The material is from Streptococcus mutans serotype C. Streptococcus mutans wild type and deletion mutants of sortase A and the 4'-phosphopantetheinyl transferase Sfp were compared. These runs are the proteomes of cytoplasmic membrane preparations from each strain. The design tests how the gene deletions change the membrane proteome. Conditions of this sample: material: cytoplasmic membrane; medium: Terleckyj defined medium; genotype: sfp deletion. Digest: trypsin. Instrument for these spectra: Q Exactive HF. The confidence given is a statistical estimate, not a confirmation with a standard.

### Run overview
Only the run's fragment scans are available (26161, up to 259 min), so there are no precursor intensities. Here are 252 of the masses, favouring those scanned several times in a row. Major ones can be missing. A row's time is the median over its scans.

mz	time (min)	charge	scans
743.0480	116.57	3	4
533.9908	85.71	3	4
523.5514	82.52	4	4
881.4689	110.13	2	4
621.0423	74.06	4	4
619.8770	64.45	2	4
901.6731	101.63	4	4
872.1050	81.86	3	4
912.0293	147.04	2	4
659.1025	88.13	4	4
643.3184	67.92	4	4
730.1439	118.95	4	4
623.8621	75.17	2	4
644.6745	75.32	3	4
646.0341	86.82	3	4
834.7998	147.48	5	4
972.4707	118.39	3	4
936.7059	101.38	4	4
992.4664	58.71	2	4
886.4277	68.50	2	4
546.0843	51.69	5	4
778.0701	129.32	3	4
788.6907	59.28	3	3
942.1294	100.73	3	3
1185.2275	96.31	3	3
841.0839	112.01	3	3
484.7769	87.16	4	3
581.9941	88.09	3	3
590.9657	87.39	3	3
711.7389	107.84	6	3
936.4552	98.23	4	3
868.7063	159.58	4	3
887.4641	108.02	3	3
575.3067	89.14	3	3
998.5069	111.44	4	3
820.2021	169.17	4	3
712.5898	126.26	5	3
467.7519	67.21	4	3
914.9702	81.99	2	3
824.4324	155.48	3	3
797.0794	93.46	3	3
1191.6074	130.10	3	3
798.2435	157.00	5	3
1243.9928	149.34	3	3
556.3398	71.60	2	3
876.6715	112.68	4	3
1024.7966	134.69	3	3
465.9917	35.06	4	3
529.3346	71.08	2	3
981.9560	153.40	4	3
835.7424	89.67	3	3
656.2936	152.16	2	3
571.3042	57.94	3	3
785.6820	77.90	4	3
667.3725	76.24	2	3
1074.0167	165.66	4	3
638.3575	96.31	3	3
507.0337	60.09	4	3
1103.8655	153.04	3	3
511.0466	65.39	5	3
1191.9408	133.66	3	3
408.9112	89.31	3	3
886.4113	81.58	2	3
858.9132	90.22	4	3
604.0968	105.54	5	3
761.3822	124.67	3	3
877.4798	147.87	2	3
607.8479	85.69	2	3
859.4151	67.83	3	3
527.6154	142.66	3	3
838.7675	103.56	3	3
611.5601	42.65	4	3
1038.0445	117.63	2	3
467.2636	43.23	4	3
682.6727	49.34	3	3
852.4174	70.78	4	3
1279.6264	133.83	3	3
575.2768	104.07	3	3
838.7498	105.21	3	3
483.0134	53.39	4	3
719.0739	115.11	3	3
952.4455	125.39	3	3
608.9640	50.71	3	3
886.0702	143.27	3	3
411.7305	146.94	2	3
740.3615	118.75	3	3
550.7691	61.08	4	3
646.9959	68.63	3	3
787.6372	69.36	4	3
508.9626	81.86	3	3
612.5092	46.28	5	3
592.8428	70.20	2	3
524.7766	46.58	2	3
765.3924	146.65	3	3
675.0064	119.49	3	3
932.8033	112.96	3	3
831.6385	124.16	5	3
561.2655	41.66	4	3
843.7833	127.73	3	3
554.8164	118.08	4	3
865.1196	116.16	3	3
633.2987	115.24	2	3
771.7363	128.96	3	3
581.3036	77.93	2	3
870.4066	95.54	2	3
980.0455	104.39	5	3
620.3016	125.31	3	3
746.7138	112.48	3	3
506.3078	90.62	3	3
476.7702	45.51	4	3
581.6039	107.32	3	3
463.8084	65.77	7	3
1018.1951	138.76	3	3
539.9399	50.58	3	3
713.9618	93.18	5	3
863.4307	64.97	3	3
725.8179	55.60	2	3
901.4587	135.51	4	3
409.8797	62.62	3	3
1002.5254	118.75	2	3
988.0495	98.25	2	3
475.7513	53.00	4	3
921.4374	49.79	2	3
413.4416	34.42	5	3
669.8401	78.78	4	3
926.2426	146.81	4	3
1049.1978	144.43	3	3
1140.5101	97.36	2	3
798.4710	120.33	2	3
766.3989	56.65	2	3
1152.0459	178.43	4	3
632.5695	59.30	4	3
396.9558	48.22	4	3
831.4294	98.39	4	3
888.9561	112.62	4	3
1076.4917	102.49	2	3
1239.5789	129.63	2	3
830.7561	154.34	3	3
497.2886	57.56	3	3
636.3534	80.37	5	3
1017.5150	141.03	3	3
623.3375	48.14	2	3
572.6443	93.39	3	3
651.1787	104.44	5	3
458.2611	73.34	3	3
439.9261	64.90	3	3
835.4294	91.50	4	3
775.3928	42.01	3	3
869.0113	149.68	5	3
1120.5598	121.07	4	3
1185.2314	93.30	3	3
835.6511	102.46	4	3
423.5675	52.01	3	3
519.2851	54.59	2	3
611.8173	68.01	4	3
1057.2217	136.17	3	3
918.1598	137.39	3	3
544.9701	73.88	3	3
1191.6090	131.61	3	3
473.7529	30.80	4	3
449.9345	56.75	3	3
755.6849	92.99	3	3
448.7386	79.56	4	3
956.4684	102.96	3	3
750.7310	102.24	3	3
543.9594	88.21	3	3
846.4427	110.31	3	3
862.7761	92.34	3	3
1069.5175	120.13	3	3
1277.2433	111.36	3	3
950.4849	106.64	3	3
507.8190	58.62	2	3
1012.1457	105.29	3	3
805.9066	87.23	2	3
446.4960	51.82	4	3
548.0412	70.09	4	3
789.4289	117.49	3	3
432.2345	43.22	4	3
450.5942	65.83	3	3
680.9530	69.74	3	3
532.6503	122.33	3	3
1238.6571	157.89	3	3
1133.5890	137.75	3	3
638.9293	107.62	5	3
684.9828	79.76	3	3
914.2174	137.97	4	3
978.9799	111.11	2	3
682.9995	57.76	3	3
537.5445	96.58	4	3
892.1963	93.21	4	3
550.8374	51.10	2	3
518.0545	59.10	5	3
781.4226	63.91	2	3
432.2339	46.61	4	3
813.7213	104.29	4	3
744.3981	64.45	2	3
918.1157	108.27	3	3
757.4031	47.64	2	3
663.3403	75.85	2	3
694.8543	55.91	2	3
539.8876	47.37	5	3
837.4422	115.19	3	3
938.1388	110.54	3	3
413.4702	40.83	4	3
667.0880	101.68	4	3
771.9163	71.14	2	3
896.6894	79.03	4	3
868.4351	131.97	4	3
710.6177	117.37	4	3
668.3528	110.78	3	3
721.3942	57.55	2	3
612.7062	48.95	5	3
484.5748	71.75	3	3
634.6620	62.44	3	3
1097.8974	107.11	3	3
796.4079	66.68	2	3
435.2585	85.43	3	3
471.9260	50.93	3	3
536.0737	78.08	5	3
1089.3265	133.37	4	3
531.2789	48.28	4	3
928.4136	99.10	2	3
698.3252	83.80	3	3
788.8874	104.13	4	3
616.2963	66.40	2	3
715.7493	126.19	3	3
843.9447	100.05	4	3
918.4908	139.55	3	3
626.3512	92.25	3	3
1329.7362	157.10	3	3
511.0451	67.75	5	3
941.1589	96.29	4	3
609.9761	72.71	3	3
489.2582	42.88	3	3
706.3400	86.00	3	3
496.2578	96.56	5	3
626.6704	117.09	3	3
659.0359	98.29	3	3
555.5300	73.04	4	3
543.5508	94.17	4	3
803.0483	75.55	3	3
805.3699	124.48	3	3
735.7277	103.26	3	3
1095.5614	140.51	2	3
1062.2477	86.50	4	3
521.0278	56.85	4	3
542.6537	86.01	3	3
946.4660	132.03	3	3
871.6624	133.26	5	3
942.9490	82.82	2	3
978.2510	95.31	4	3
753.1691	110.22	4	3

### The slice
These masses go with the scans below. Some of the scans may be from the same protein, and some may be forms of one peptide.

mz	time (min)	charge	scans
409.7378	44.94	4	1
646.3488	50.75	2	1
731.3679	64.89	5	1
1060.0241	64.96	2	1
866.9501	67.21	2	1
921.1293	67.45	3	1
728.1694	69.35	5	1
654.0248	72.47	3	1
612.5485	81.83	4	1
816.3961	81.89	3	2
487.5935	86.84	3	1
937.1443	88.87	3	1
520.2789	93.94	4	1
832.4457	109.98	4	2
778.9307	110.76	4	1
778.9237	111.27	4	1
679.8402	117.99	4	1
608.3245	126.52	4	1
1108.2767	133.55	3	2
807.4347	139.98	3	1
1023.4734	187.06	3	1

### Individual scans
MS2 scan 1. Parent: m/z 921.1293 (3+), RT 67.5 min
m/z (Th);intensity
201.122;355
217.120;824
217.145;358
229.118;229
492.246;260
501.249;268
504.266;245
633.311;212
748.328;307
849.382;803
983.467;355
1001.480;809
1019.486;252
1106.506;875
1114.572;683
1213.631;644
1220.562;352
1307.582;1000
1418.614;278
Ions assigned: 504.266 y4; 633.311 y5; 748.328 y6; 849.382 y7; 1019.486 y9; 1106.506 y10; 1220.562 y11; 1307.582 y12; 229.118 b2; 1001.480 b9; 501.249 b9++; 1114.572 b10; 1213.631 b11; 1418.614 y13-NH3; 983.467 b9-H2O; 492.246 b9-H2O++; 201.122 a2
Top hit: DLGTQKEQTIVIQSNSGLTDEEIDK (confidence 99%)

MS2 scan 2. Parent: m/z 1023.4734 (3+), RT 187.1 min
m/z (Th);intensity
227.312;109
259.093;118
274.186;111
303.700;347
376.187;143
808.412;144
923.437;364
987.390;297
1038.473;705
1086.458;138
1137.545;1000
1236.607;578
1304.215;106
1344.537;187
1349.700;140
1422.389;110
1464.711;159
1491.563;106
Ions assigned: 274.186 y2; 808.412 y6; 923.437 y7; 1038.473 y8; 1137.545 y9; 1236.607 y10; 1349.700 y11; 1464.711 y12; 987.390 b8; 1086.458 b9; 1344.537 b11; 259.093 internal-EE; 376.187 internal-FLD
Top hit: M(ox)FGYNTQEVEEFLDIVVDDYEELVR (confidence 90%)

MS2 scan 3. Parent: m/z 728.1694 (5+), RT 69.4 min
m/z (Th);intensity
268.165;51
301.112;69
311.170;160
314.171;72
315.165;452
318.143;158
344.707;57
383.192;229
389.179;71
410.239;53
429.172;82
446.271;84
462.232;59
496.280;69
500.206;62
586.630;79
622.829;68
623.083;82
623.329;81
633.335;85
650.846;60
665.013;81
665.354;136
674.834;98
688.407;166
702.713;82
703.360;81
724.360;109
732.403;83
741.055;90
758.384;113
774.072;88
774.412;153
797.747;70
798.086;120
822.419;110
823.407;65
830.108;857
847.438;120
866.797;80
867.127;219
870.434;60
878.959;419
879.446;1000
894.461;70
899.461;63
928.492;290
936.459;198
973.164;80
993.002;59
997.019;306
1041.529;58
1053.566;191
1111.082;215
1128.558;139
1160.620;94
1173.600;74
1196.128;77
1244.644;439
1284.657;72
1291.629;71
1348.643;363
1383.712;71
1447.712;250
Ions assigned: 446.271 y4; 688.407 y6; 344.707 y6++; 1173.600 y11; 665.354 y12++; 758.384 y14++; 822.419 y15++; 878.959 y16++; 928.492 y17++; 997.019 y18++; 665.013 y18+++; 1053.566 y19++; 702.713 y19+++; 1111.082 y20++; 741.055 y20+++; 1160.620 y21++; 774.072 y21+++; 1196.128 y22++; 797.747 y22+++; 1244.644 y23++; 830.108 y23+++; 315.165 b3; 462.232 b4; 870.434 y16-NH3++; 268.165 internal-PAV; 301.112 internal-ADN; 383.192 internal-PAVD; 429.172 internal-ADNQ; 633.335 internal-PAVDIH; 774.412 y21+++ M+1; 798.086 y22+++ M+1
Top hit: SQVFSTAADNQPAVDIHVLQGERPMAADNKTLGR (confidence 90%)
Probably co-isolated: AEINPNVVGYSFTM(ox)EEIKK (3+), giving 314.171 b3; 894.461 b9; 1041.529 y8; 1128.558 y9; 1291.629 b12; 1348.643 y11; 1447.712 y12

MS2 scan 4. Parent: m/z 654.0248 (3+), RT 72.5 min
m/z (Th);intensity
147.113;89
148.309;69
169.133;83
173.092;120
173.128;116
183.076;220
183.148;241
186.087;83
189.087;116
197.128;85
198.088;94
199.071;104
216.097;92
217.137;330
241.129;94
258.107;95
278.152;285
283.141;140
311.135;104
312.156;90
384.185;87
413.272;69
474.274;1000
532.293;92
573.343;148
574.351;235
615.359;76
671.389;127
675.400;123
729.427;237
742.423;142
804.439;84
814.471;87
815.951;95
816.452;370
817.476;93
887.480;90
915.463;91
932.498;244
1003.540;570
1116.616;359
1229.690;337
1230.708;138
Ions assigned: 147.113 y1; 574.351 y5; 675.400 y6; 804.439 y7; 932.498 y8; 1003.540 y9; 1116.616 y10; 1229.690 y11; 615.359 y11++; 815.951 y15++; 915.463 y8-NH3; 199.071 b2-H2O; 312.156 b3-H2O; 189.087 a2; 413.272 internal-SVIL
Top hit: ESLSQSVILAQETAEKVK (confidence 99%)
Probably co-isolated: EAGAPIKGFAGAASGVVPVMK (3+), giving 258.107 b3; 278.152 y2; 474.274 y4; 573.343 y5; 729.427 y7

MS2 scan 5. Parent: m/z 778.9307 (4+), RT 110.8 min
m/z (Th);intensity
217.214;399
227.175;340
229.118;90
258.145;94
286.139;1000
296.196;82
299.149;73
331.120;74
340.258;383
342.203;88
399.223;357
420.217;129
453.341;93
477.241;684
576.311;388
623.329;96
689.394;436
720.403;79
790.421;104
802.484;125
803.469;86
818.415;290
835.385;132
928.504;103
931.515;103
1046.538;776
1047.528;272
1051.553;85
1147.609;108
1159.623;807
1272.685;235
Ions assigned: 420.217 y4; 477.241 y5; 576.311 y6; 689.394 y7; 802.484 y8; 258.145 internal-GLS; 342.203 internal-EVI
Top hit: TKTPVRQALSDAGLSLSEIDEVILVGGSTR (confidence 60%)
Probably co-isolated: DGIIIDIDTAAEAIK (2+), giving 286.139 b3; 399.223 b4; 931.515 y9; 1046.538 y10; 1159.623 y11

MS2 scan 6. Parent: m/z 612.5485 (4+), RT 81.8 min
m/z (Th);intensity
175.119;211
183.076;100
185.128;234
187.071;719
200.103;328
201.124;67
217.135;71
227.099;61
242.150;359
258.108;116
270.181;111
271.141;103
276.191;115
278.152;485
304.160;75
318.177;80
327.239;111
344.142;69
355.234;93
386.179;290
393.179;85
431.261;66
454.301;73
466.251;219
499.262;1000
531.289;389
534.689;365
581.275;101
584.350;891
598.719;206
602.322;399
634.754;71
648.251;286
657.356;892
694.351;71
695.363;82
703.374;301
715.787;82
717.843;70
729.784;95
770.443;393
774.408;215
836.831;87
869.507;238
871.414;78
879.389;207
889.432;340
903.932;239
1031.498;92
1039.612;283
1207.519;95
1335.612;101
Ions assigned: 278.152 y2; 393.179 y3; 879.389 y8; 1207.519 y11; 1335.612 y12; 903.932 y16++; 1031.498 y19++; 187.071 b2; 258.108 b3
Top hit: DAAQAALDDLKKAQESGNLDDMK (confidence 90%)

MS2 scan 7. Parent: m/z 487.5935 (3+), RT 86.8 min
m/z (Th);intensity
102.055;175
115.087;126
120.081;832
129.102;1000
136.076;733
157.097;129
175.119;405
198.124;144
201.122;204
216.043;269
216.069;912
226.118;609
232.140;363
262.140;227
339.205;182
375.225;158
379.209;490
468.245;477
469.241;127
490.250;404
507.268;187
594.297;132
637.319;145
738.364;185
Ions assigned: 262.140 y2; 375.225 y3; 490.250 y4; 637.319 y5; 738.364 y6; 157.097 b2; 129.102 a2; 339.205 internal-PQI; 468.245 internal-PQIE; 102.055 Imm-E; 120.081 Imm-F
Top hit: GVPQIEVTFDIDK (confidence 99%)

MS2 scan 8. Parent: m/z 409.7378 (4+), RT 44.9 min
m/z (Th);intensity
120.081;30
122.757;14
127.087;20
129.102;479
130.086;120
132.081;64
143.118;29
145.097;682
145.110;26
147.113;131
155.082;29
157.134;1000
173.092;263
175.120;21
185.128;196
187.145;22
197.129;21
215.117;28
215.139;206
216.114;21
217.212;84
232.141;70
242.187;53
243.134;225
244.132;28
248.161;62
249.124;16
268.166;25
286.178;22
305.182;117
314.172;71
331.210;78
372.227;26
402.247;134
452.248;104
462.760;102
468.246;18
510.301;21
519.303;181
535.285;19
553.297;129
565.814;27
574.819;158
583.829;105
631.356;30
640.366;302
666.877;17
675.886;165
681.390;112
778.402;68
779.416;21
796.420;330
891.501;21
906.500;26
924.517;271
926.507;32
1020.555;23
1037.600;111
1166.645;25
Ions assigned: 147.113 y1; 248.161 y2; 305.182 y3; 452.248 y4; 553.297 y5; 681.390 y6; 796.420 y7; 924.517 y8; 462.760 y8++; 1037.600 y9; 519.303 y9++; 1166.645 y10; 583.829 y10++; 640.366 y11++; 675.886 y12++; 185.128 b2; 286.178 b3; 129.102 y1-H2O; 130.086 y1-NH3; 535.285 y5-H2O; 778.402 y7-H2O; 906.500 y8-H2O; 510.301 y9-H2O++; 574.819 y10-H2O++; 631.356 y11-H2O++; 666.877 y12-H2O++; 268.166 b3-H2O; 157.134 a2; 145.097 internal-TA-CO; 155.082 internal-TA-H2O; 173.092 internal-TA; 187.145 internal-IT-CO; 197.129 internal-IT-H2O; 215.139 internal-IT; 242.187 internal-IK; 243.134 internal-LE; 244.132 internal-KD; 249.124 internal-TF; 314.172 internal-ALE; 372.227 internal-KDK; 120.081 Imm-F
Top hit: AITALEIKDKTFGTK (confidence 99%)

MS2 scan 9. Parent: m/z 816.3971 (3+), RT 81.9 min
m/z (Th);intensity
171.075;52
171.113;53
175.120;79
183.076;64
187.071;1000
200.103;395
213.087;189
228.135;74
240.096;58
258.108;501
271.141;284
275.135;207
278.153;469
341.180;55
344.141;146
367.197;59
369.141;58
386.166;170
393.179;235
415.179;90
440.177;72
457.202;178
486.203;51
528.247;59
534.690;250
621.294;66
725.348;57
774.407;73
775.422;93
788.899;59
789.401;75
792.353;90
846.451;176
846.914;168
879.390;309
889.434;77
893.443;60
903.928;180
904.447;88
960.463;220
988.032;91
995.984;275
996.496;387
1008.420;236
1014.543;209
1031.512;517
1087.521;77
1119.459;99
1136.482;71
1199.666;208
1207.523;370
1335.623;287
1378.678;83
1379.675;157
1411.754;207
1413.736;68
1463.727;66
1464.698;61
The same neutral mass as scan 6, at another charge and at about the same time. Shared peaks include scan 6's b3, y2, y3, y8, y11, y12, y16++ and y19++.
Ions assigned: 278.153 y2; 393.179 y3; 621.294 y5; 792.353 y7; 879.390 y8; 1008.420 y9; 1136.482 y10; 1207.523 y11; 1335.623 y12; 1463.727 y13; 788.899 y14++; 903.928 y16++; 960.463 y17++; 995.984 y18++; 1031.512 y19++; 187.071 b2; 258.108 b3; 386.166 b4; 457.202 b5; 528.247 b6; 1119.459 y10-NH3; 240.096 b3-H2O; 369.141 b4-NH3; 440.177 b5-NH3; 200.103 internal-AQ; 228.135 internal-NL; 271.141 internal-AAQ; 415.179 internal-ALDD; 789.401 y14++ M+1
Top hit: DAAQAALDDLKKAQESGNLDDMK (confidence 99%)

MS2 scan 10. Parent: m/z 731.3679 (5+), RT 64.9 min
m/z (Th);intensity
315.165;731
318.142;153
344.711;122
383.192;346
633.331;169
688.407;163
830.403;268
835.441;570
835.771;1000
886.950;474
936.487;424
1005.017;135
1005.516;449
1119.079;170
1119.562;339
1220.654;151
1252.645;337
Relative to scan 3, this peptide measures about 15.99 Da heavier. Recurring here: that scan's b3, y6 and y6++. Moved by the same mass, divided by the ion's charge: scan 3's y15++ to 830.403, y16++ to 886.950, y17++ to 936.487, y18++ to 1005.017, y20++ to 1119.079.
Ions assigned: 688.407 y6; 344.711 y6++; 830.403 y15++; 886.950 y16++; 936.487 y17++; 1005.017 y18++; 1119.079 y20++; 1252.645 y23++; 835.441 y23+++; 315.165 b3; 1220.654 y23-CH4SO++; 383.192 internal-PAVD; 633.331 internal-PAVDIH; 835.771 y23+++ M+1
Top hit: SQVFSTAADNQPAVDIHVLQGERPM(ox)AADNKTLGR (confidence 60%)

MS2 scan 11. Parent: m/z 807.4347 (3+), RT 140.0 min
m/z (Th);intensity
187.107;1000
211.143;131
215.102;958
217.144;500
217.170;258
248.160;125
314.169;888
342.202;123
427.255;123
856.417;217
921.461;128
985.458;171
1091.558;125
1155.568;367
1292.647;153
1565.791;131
Ions assigned: 248.160 y2; 856.417 y8; 985.458 y9; 1155.568 y11; 215.102 b2; 314.169 b3; 427.255 b4; 921.461 y9-CH4SO; 187.107 a2; 211.143 internal-PL; 342.202 internal-LLD
Top hit: DVVLLDVTPLSLGIETM(ox)GGVFTK (confidence 90%)

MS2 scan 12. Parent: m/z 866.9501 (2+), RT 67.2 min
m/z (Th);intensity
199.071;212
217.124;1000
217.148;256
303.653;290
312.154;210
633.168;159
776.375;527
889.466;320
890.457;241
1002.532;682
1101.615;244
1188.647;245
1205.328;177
Against scan 4, this peptide measures about 227.17 Da lighter. Moved by the same mass: scan 4's y9 to 776.375 (y7 here), y10 to 889.466 (y8 here), y11 to 1002.532 (y9 here).
Ions assigned: 776.375 y7; 889.466 y8; 1002.532 y9; 1101.615 y10; 1188.647 y11; 199.071 b2-H2O; 312.154 b3-H2O
Top hit: ESLSQSVILAQETAEK (confidence 90%)

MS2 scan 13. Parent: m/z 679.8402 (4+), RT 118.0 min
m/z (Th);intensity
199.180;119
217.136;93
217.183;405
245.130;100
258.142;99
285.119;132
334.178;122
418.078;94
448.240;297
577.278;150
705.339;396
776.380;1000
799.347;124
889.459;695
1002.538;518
Compared with scan 12, the neutral mass is about 983.45 Da heavier. Recurring here: that scan's y7, y8 and y9.
Ions assigned: 448.240 y4; 577.278 y5; 705.339 y6; 776.380 y7; 889.459 y8; 1002.538 y9; 334.178 b3; 258.142 y2-H2O
Top hit: LGYFDEMKESLSQSVILAQETAEK (confidence 90%)

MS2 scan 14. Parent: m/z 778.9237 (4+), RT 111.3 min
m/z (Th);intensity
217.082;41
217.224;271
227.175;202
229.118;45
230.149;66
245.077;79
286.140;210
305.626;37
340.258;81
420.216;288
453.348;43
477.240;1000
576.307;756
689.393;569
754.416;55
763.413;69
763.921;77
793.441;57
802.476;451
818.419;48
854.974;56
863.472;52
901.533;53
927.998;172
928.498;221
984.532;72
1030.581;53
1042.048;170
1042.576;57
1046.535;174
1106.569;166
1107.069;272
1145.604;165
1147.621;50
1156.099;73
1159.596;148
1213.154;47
Ions assigned: 420.216 y4; 477.240 y5; 576.307 y6; 689.393 y7; 802.476 y8; 901.533 y9; 1030.581 y10; 1145.604 y11; 230.149 b2; 763.413 b15++; 863.472 b17++; 927.998 b18++; 984.532 b19++; 1042.048 b20++; 1106.569 b21++; 1156.099 b22++; 1107.069 y22-H2O++; 754.416 b15-H2O++; 854.974 b17-NH3++; 217.082 internal-SE; 227.175 internal-IL; 229.118 internal-ID; 245.077 internal-DE; 763.921 b15++ M+1; 928.498 b18++ M+1
Top hit: TKTPVRQALSDAGLSLSEIDEVILVGGSTR (confidence 90%)

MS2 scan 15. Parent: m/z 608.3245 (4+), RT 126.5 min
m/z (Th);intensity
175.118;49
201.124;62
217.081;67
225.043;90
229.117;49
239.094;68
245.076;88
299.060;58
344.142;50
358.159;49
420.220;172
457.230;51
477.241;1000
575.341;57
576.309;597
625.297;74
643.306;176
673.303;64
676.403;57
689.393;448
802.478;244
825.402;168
Relative to scan 14, the neutral mass is about 682.40 Da lighter. The peaks in common include scan 14's y4, y5, y6, y7 and y8.
Ions assigned: 175.118 y1; 420.220 y4; 477.241 y5; 576.309 y6; 689.393 y7; 802.478 y8; 643.306 b7; 625.297 b7-H2O; 825.402 b9-H2O; 201.124 internal-LS; 217.081 internal-SE; 229.117 internal-ID; 245.076 internal-DE; 344.142 internal-DEV; 358.159 internal-EID; 457.230 internal-IDEV
Top hit: QALSDAGLSLSEIDEVILVGGSTR (confidence 90%)

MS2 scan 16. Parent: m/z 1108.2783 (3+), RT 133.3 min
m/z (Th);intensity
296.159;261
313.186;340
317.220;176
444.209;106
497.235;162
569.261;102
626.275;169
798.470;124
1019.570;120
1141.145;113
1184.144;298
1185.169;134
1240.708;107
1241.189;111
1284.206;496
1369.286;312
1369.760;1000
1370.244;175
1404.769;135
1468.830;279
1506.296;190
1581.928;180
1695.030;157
Against scan 15, the neutral mass is about 892.54 Da heavier. Shifted by that mass: scan 15's y5 to 1369.760 (y14 here), y6 to 1468.830 (y15 here), y7 to 1581.928 (y16 here), y8 to 1695.030 (y17 here).
Ions assigned: 317.220 y3; 798.470 y8; 1369.760 y14; 1468.830 y15; 1581.928 y16; 1695.030 y17; 1019.570 y20++; 1184.144 y23++; 1240.708 y24++; 1284.206 y25++; 1369.286 y27++; 1404.769 y28++; 313.186 b3; 296.159 b3-NH3; 497.235 b5-H2O; 569.261 b6-NH3; 626.275 b7-NH3
Top hit: QALSDAGLSLSEIDEVILVGGSTRIPAVVDAVK (confidence 90%)

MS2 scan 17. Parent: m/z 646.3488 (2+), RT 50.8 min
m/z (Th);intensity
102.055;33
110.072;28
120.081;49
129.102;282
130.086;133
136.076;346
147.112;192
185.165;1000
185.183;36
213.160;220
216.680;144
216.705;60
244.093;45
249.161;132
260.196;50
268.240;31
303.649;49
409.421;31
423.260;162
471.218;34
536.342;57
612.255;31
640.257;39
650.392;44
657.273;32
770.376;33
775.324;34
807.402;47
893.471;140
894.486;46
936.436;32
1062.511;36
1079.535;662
Ions assigned: 147.112 y1; 260.196 y2; 423.260 y3; 536.342 y4; 650.392 y5; 893.471 y7; 1079.535 y9; 213.160 b2; 129.102 y1-H2O; 130.086 y1-NH3; 1062.511 y9-NH3; 185.165 a2; 244.093 internal-EN; 471.218 internal-NENL; 102.055 Imm-E; 136.076 Imm-Y
Top hit: LVGENENLYLK (confidence 99%)

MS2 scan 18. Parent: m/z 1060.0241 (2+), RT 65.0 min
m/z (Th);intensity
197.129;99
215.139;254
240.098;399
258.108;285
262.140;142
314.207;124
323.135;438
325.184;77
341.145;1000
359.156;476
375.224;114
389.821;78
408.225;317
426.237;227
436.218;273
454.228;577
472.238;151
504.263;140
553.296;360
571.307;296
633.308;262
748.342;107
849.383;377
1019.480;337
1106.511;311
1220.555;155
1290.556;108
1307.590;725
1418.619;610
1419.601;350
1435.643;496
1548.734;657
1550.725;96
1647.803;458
Compared with scan 1, this peptide measures about 642.33 Da lighter. Shared peaks include that scan's y4, y5, y6, y7, y9, y10, y11 and y12. Moved by the same mass: scan 1's b9 to 359.156 (b3 here), b10 to 472.238 (b4 here), b11 to 571.307 (b5 here).
Ions assigned: 262.140 y2; 375.224 y3; 504.263 y4; 633.308 y5; 748.342 y6; 849.383 y7; 1019.480 y9; 1106.511 y10; 1220.555 y11; 1307.590 y12; 1435.643 y13; 1548.734 y14; 1647.803 y15; 258.108 b2; 359.156 b3; 472.238 b4; 571.307 b5; 1290.556 y12-NH3; 1418.619 y13-NH3; 240.098 b2-H2O; 341.145 b3-H2O; 454.228 b4-H2O; 553.296 b5-H2O; 197.129 internal-TI-H2O; 215.139 internal-TI; 314.207 internal-TIV
Top hit: EQTIVIQSNSGLTDEEIDK (confidence 99%)

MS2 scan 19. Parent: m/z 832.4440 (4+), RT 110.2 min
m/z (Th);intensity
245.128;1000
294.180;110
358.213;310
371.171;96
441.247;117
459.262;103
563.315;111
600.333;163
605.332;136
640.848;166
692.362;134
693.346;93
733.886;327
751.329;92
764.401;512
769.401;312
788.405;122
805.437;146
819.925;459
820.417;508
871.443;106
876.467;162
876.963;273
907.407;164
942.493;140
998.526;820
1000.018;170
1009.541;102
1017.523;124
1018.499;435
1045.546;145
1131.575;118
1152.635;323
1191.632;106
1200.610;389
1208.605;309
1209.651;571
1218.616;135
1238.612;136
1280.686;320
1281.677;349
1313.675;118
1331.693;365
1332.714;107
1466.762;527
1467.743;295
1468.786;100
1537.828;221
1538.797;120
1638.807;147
Ions assigned: 563.315 y5; 692.362 y6; 805.437 y7; 942.493 y8; 1152.635 y10; 1209.651 y11; 605.332 y11++; 1280.686 y12; 640.848 y12++; 1466.762 y14; 733.886 y14++; 769.401 y15++; 819.925 y16++; 876.467 y17++; 998.526 y19++; 1313.675 y25++; 600.333 b6; 788.405 b8; 1018.499 b10; 1131.575 b11; 1218.616 b12; 1331.693 b13; 245.128 y2-NH3; 358.213 y3-NH3; 1191.632 y11-H2O; 871.443 b9-H2O; 1200.610 b12-H2O; 1467.743 b29-H2O++; 459.262 internal-PFIT; 876.963 y17++ M+1
Top hit: KDLSGVTSTQ(deam)ISLPFITAGEAGPLHLETSLSR (confidence 95%)

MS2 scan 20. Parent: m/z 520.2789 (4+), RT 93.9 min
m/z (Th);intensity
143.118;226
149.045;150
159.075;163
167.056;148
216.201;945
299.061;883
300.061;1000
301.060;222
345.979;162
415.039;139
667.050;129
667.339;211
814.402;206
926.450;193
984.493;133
Ions assigned: 667.339 y5; 814.402 y6; 159.075 b2
Top hit: ASGLFDKLYVGLFYNKDK (confidence 60%)

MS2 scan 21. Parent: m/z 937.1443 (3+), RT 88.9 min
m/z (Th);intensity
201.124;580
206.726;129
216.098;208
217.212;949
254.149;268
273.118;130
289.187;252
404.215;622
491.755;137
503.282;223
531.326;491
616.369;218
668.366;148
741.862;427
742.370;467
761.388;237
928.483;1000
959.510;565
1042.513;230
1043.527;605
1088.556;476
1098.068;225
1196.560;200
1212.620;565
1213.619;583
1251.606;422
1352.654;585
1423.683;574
Ions assigned: 289.187 y3; 404.215 y4; 503.282 y5; 616.369 y6; 959.510 y9; 1088.556 y10; 1251.606 y11; 1352.654 y12; 1423.683 y13; 1212.620 y22++; 201.124 b2; 254.149 b3-H2O; 216.098 internal-NT; 273.118 internal-SAN
Top hit: LSANTESTNILNKATYESQQLVDAAK (confidence 90%)

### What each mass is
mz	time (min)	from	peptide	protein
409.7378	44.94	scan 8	AITALEIKDKTFGTK	DivIVA domain-containing protein (A0AAX1K0I7)
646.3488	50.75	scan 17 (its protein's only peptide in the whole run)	LVGENENLYLK	aphA3 (rests on one peptide)
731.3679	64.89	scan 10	SQVFSTAADNQPAVDIHVLQGERPM(ox)AADNKTLGR (uncertain)	dnaK, if the peptide is right
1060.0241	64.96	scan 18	EQTIVIQSNSGLTDEEIDK	dnaK
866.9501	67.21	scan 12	ESLSQSVILAQETAEK	DivIVA domain-containing protein (A0AAX1K0I7)
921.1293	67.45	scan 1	DLGTQKEQTIVIQSNSGLTDEEIDK	dnaK
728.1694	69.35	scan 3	SQVFSTAADNQPAVDIHVLQGERPMAADNKTLGR	dnaK
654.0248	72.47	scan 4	ESLSQSVILAQETAEKVK	DivIVA domain-containing protein (A0AAX1K0I7)
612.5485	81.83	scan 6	DAAQAALDDLKKAQESGNLDDMK	dnaK
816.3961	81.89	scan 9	DAAQAALDDLKKAQESGNLDDMK	dnaK
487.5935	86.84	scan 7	GVPQIEVTFDIDK	dnaK
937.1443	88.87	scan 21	LSANTESTNILNKATYESQQLVDAAK	DivIVA domain-containing protein (A0AAX1K0I7)
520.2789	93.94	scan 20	ASGLFDKLYVGLFYNKDK (uncertain)	coaD, if the peptide is right
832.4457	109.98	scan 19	KDLSGVTSTQ(deam)ISLPFITAGEAGPLHLETSLSR	dnaK
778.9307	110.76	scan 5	TKTPVRQALSDAGLSLSEIDEVILVGGSTR (uncertain)	dnaK, if the peptide is right
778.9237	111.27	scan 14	TKTPVRQALSDAGLSLSEIDEVILVGGSTR	dnaK
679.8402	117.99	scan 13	LGYFDEMKESLSQSVILAQETAEK	DivIVA domain-containing protein (A0AAX1K0I7)
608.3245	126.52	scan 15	QALSDAGLSLSEIDEVILVGGSTR	dnaK
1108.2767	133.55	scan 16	QALSDAGLSLSEIDEVILVGGSTRIPAVVDAVK	dnaK
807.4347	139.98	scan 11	DVVLLDVTPLSLGIETM(ox)GGVFTK	dnaK
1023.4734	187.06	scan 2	M(ox)FGYNTQEVEEFLDIVVDDYEELVR	DivIVA domain-containing protein (A0AAX1K0I7)

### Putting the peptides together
- Scans 1, 3, 6, 7, 9, 11, 14, 15, 16, 18 and 19: 10 peptides of Chaperone protein DnaK (dnaK, O06942). These scans cover residues 241-272, 286-324, 358-380, 393-426, 438-450, 460-484 and 533-555 of its 612 residues. Scans 5 and 10 may belong here too.
- Scans 2, 4, 8, 12, 13 and 21: 6 peptides of DivIVA domain-containing protein (IGS65_005155, A0AAX1K0I7). These scans cover residues 2-41 and 57-108 of its 271 residues.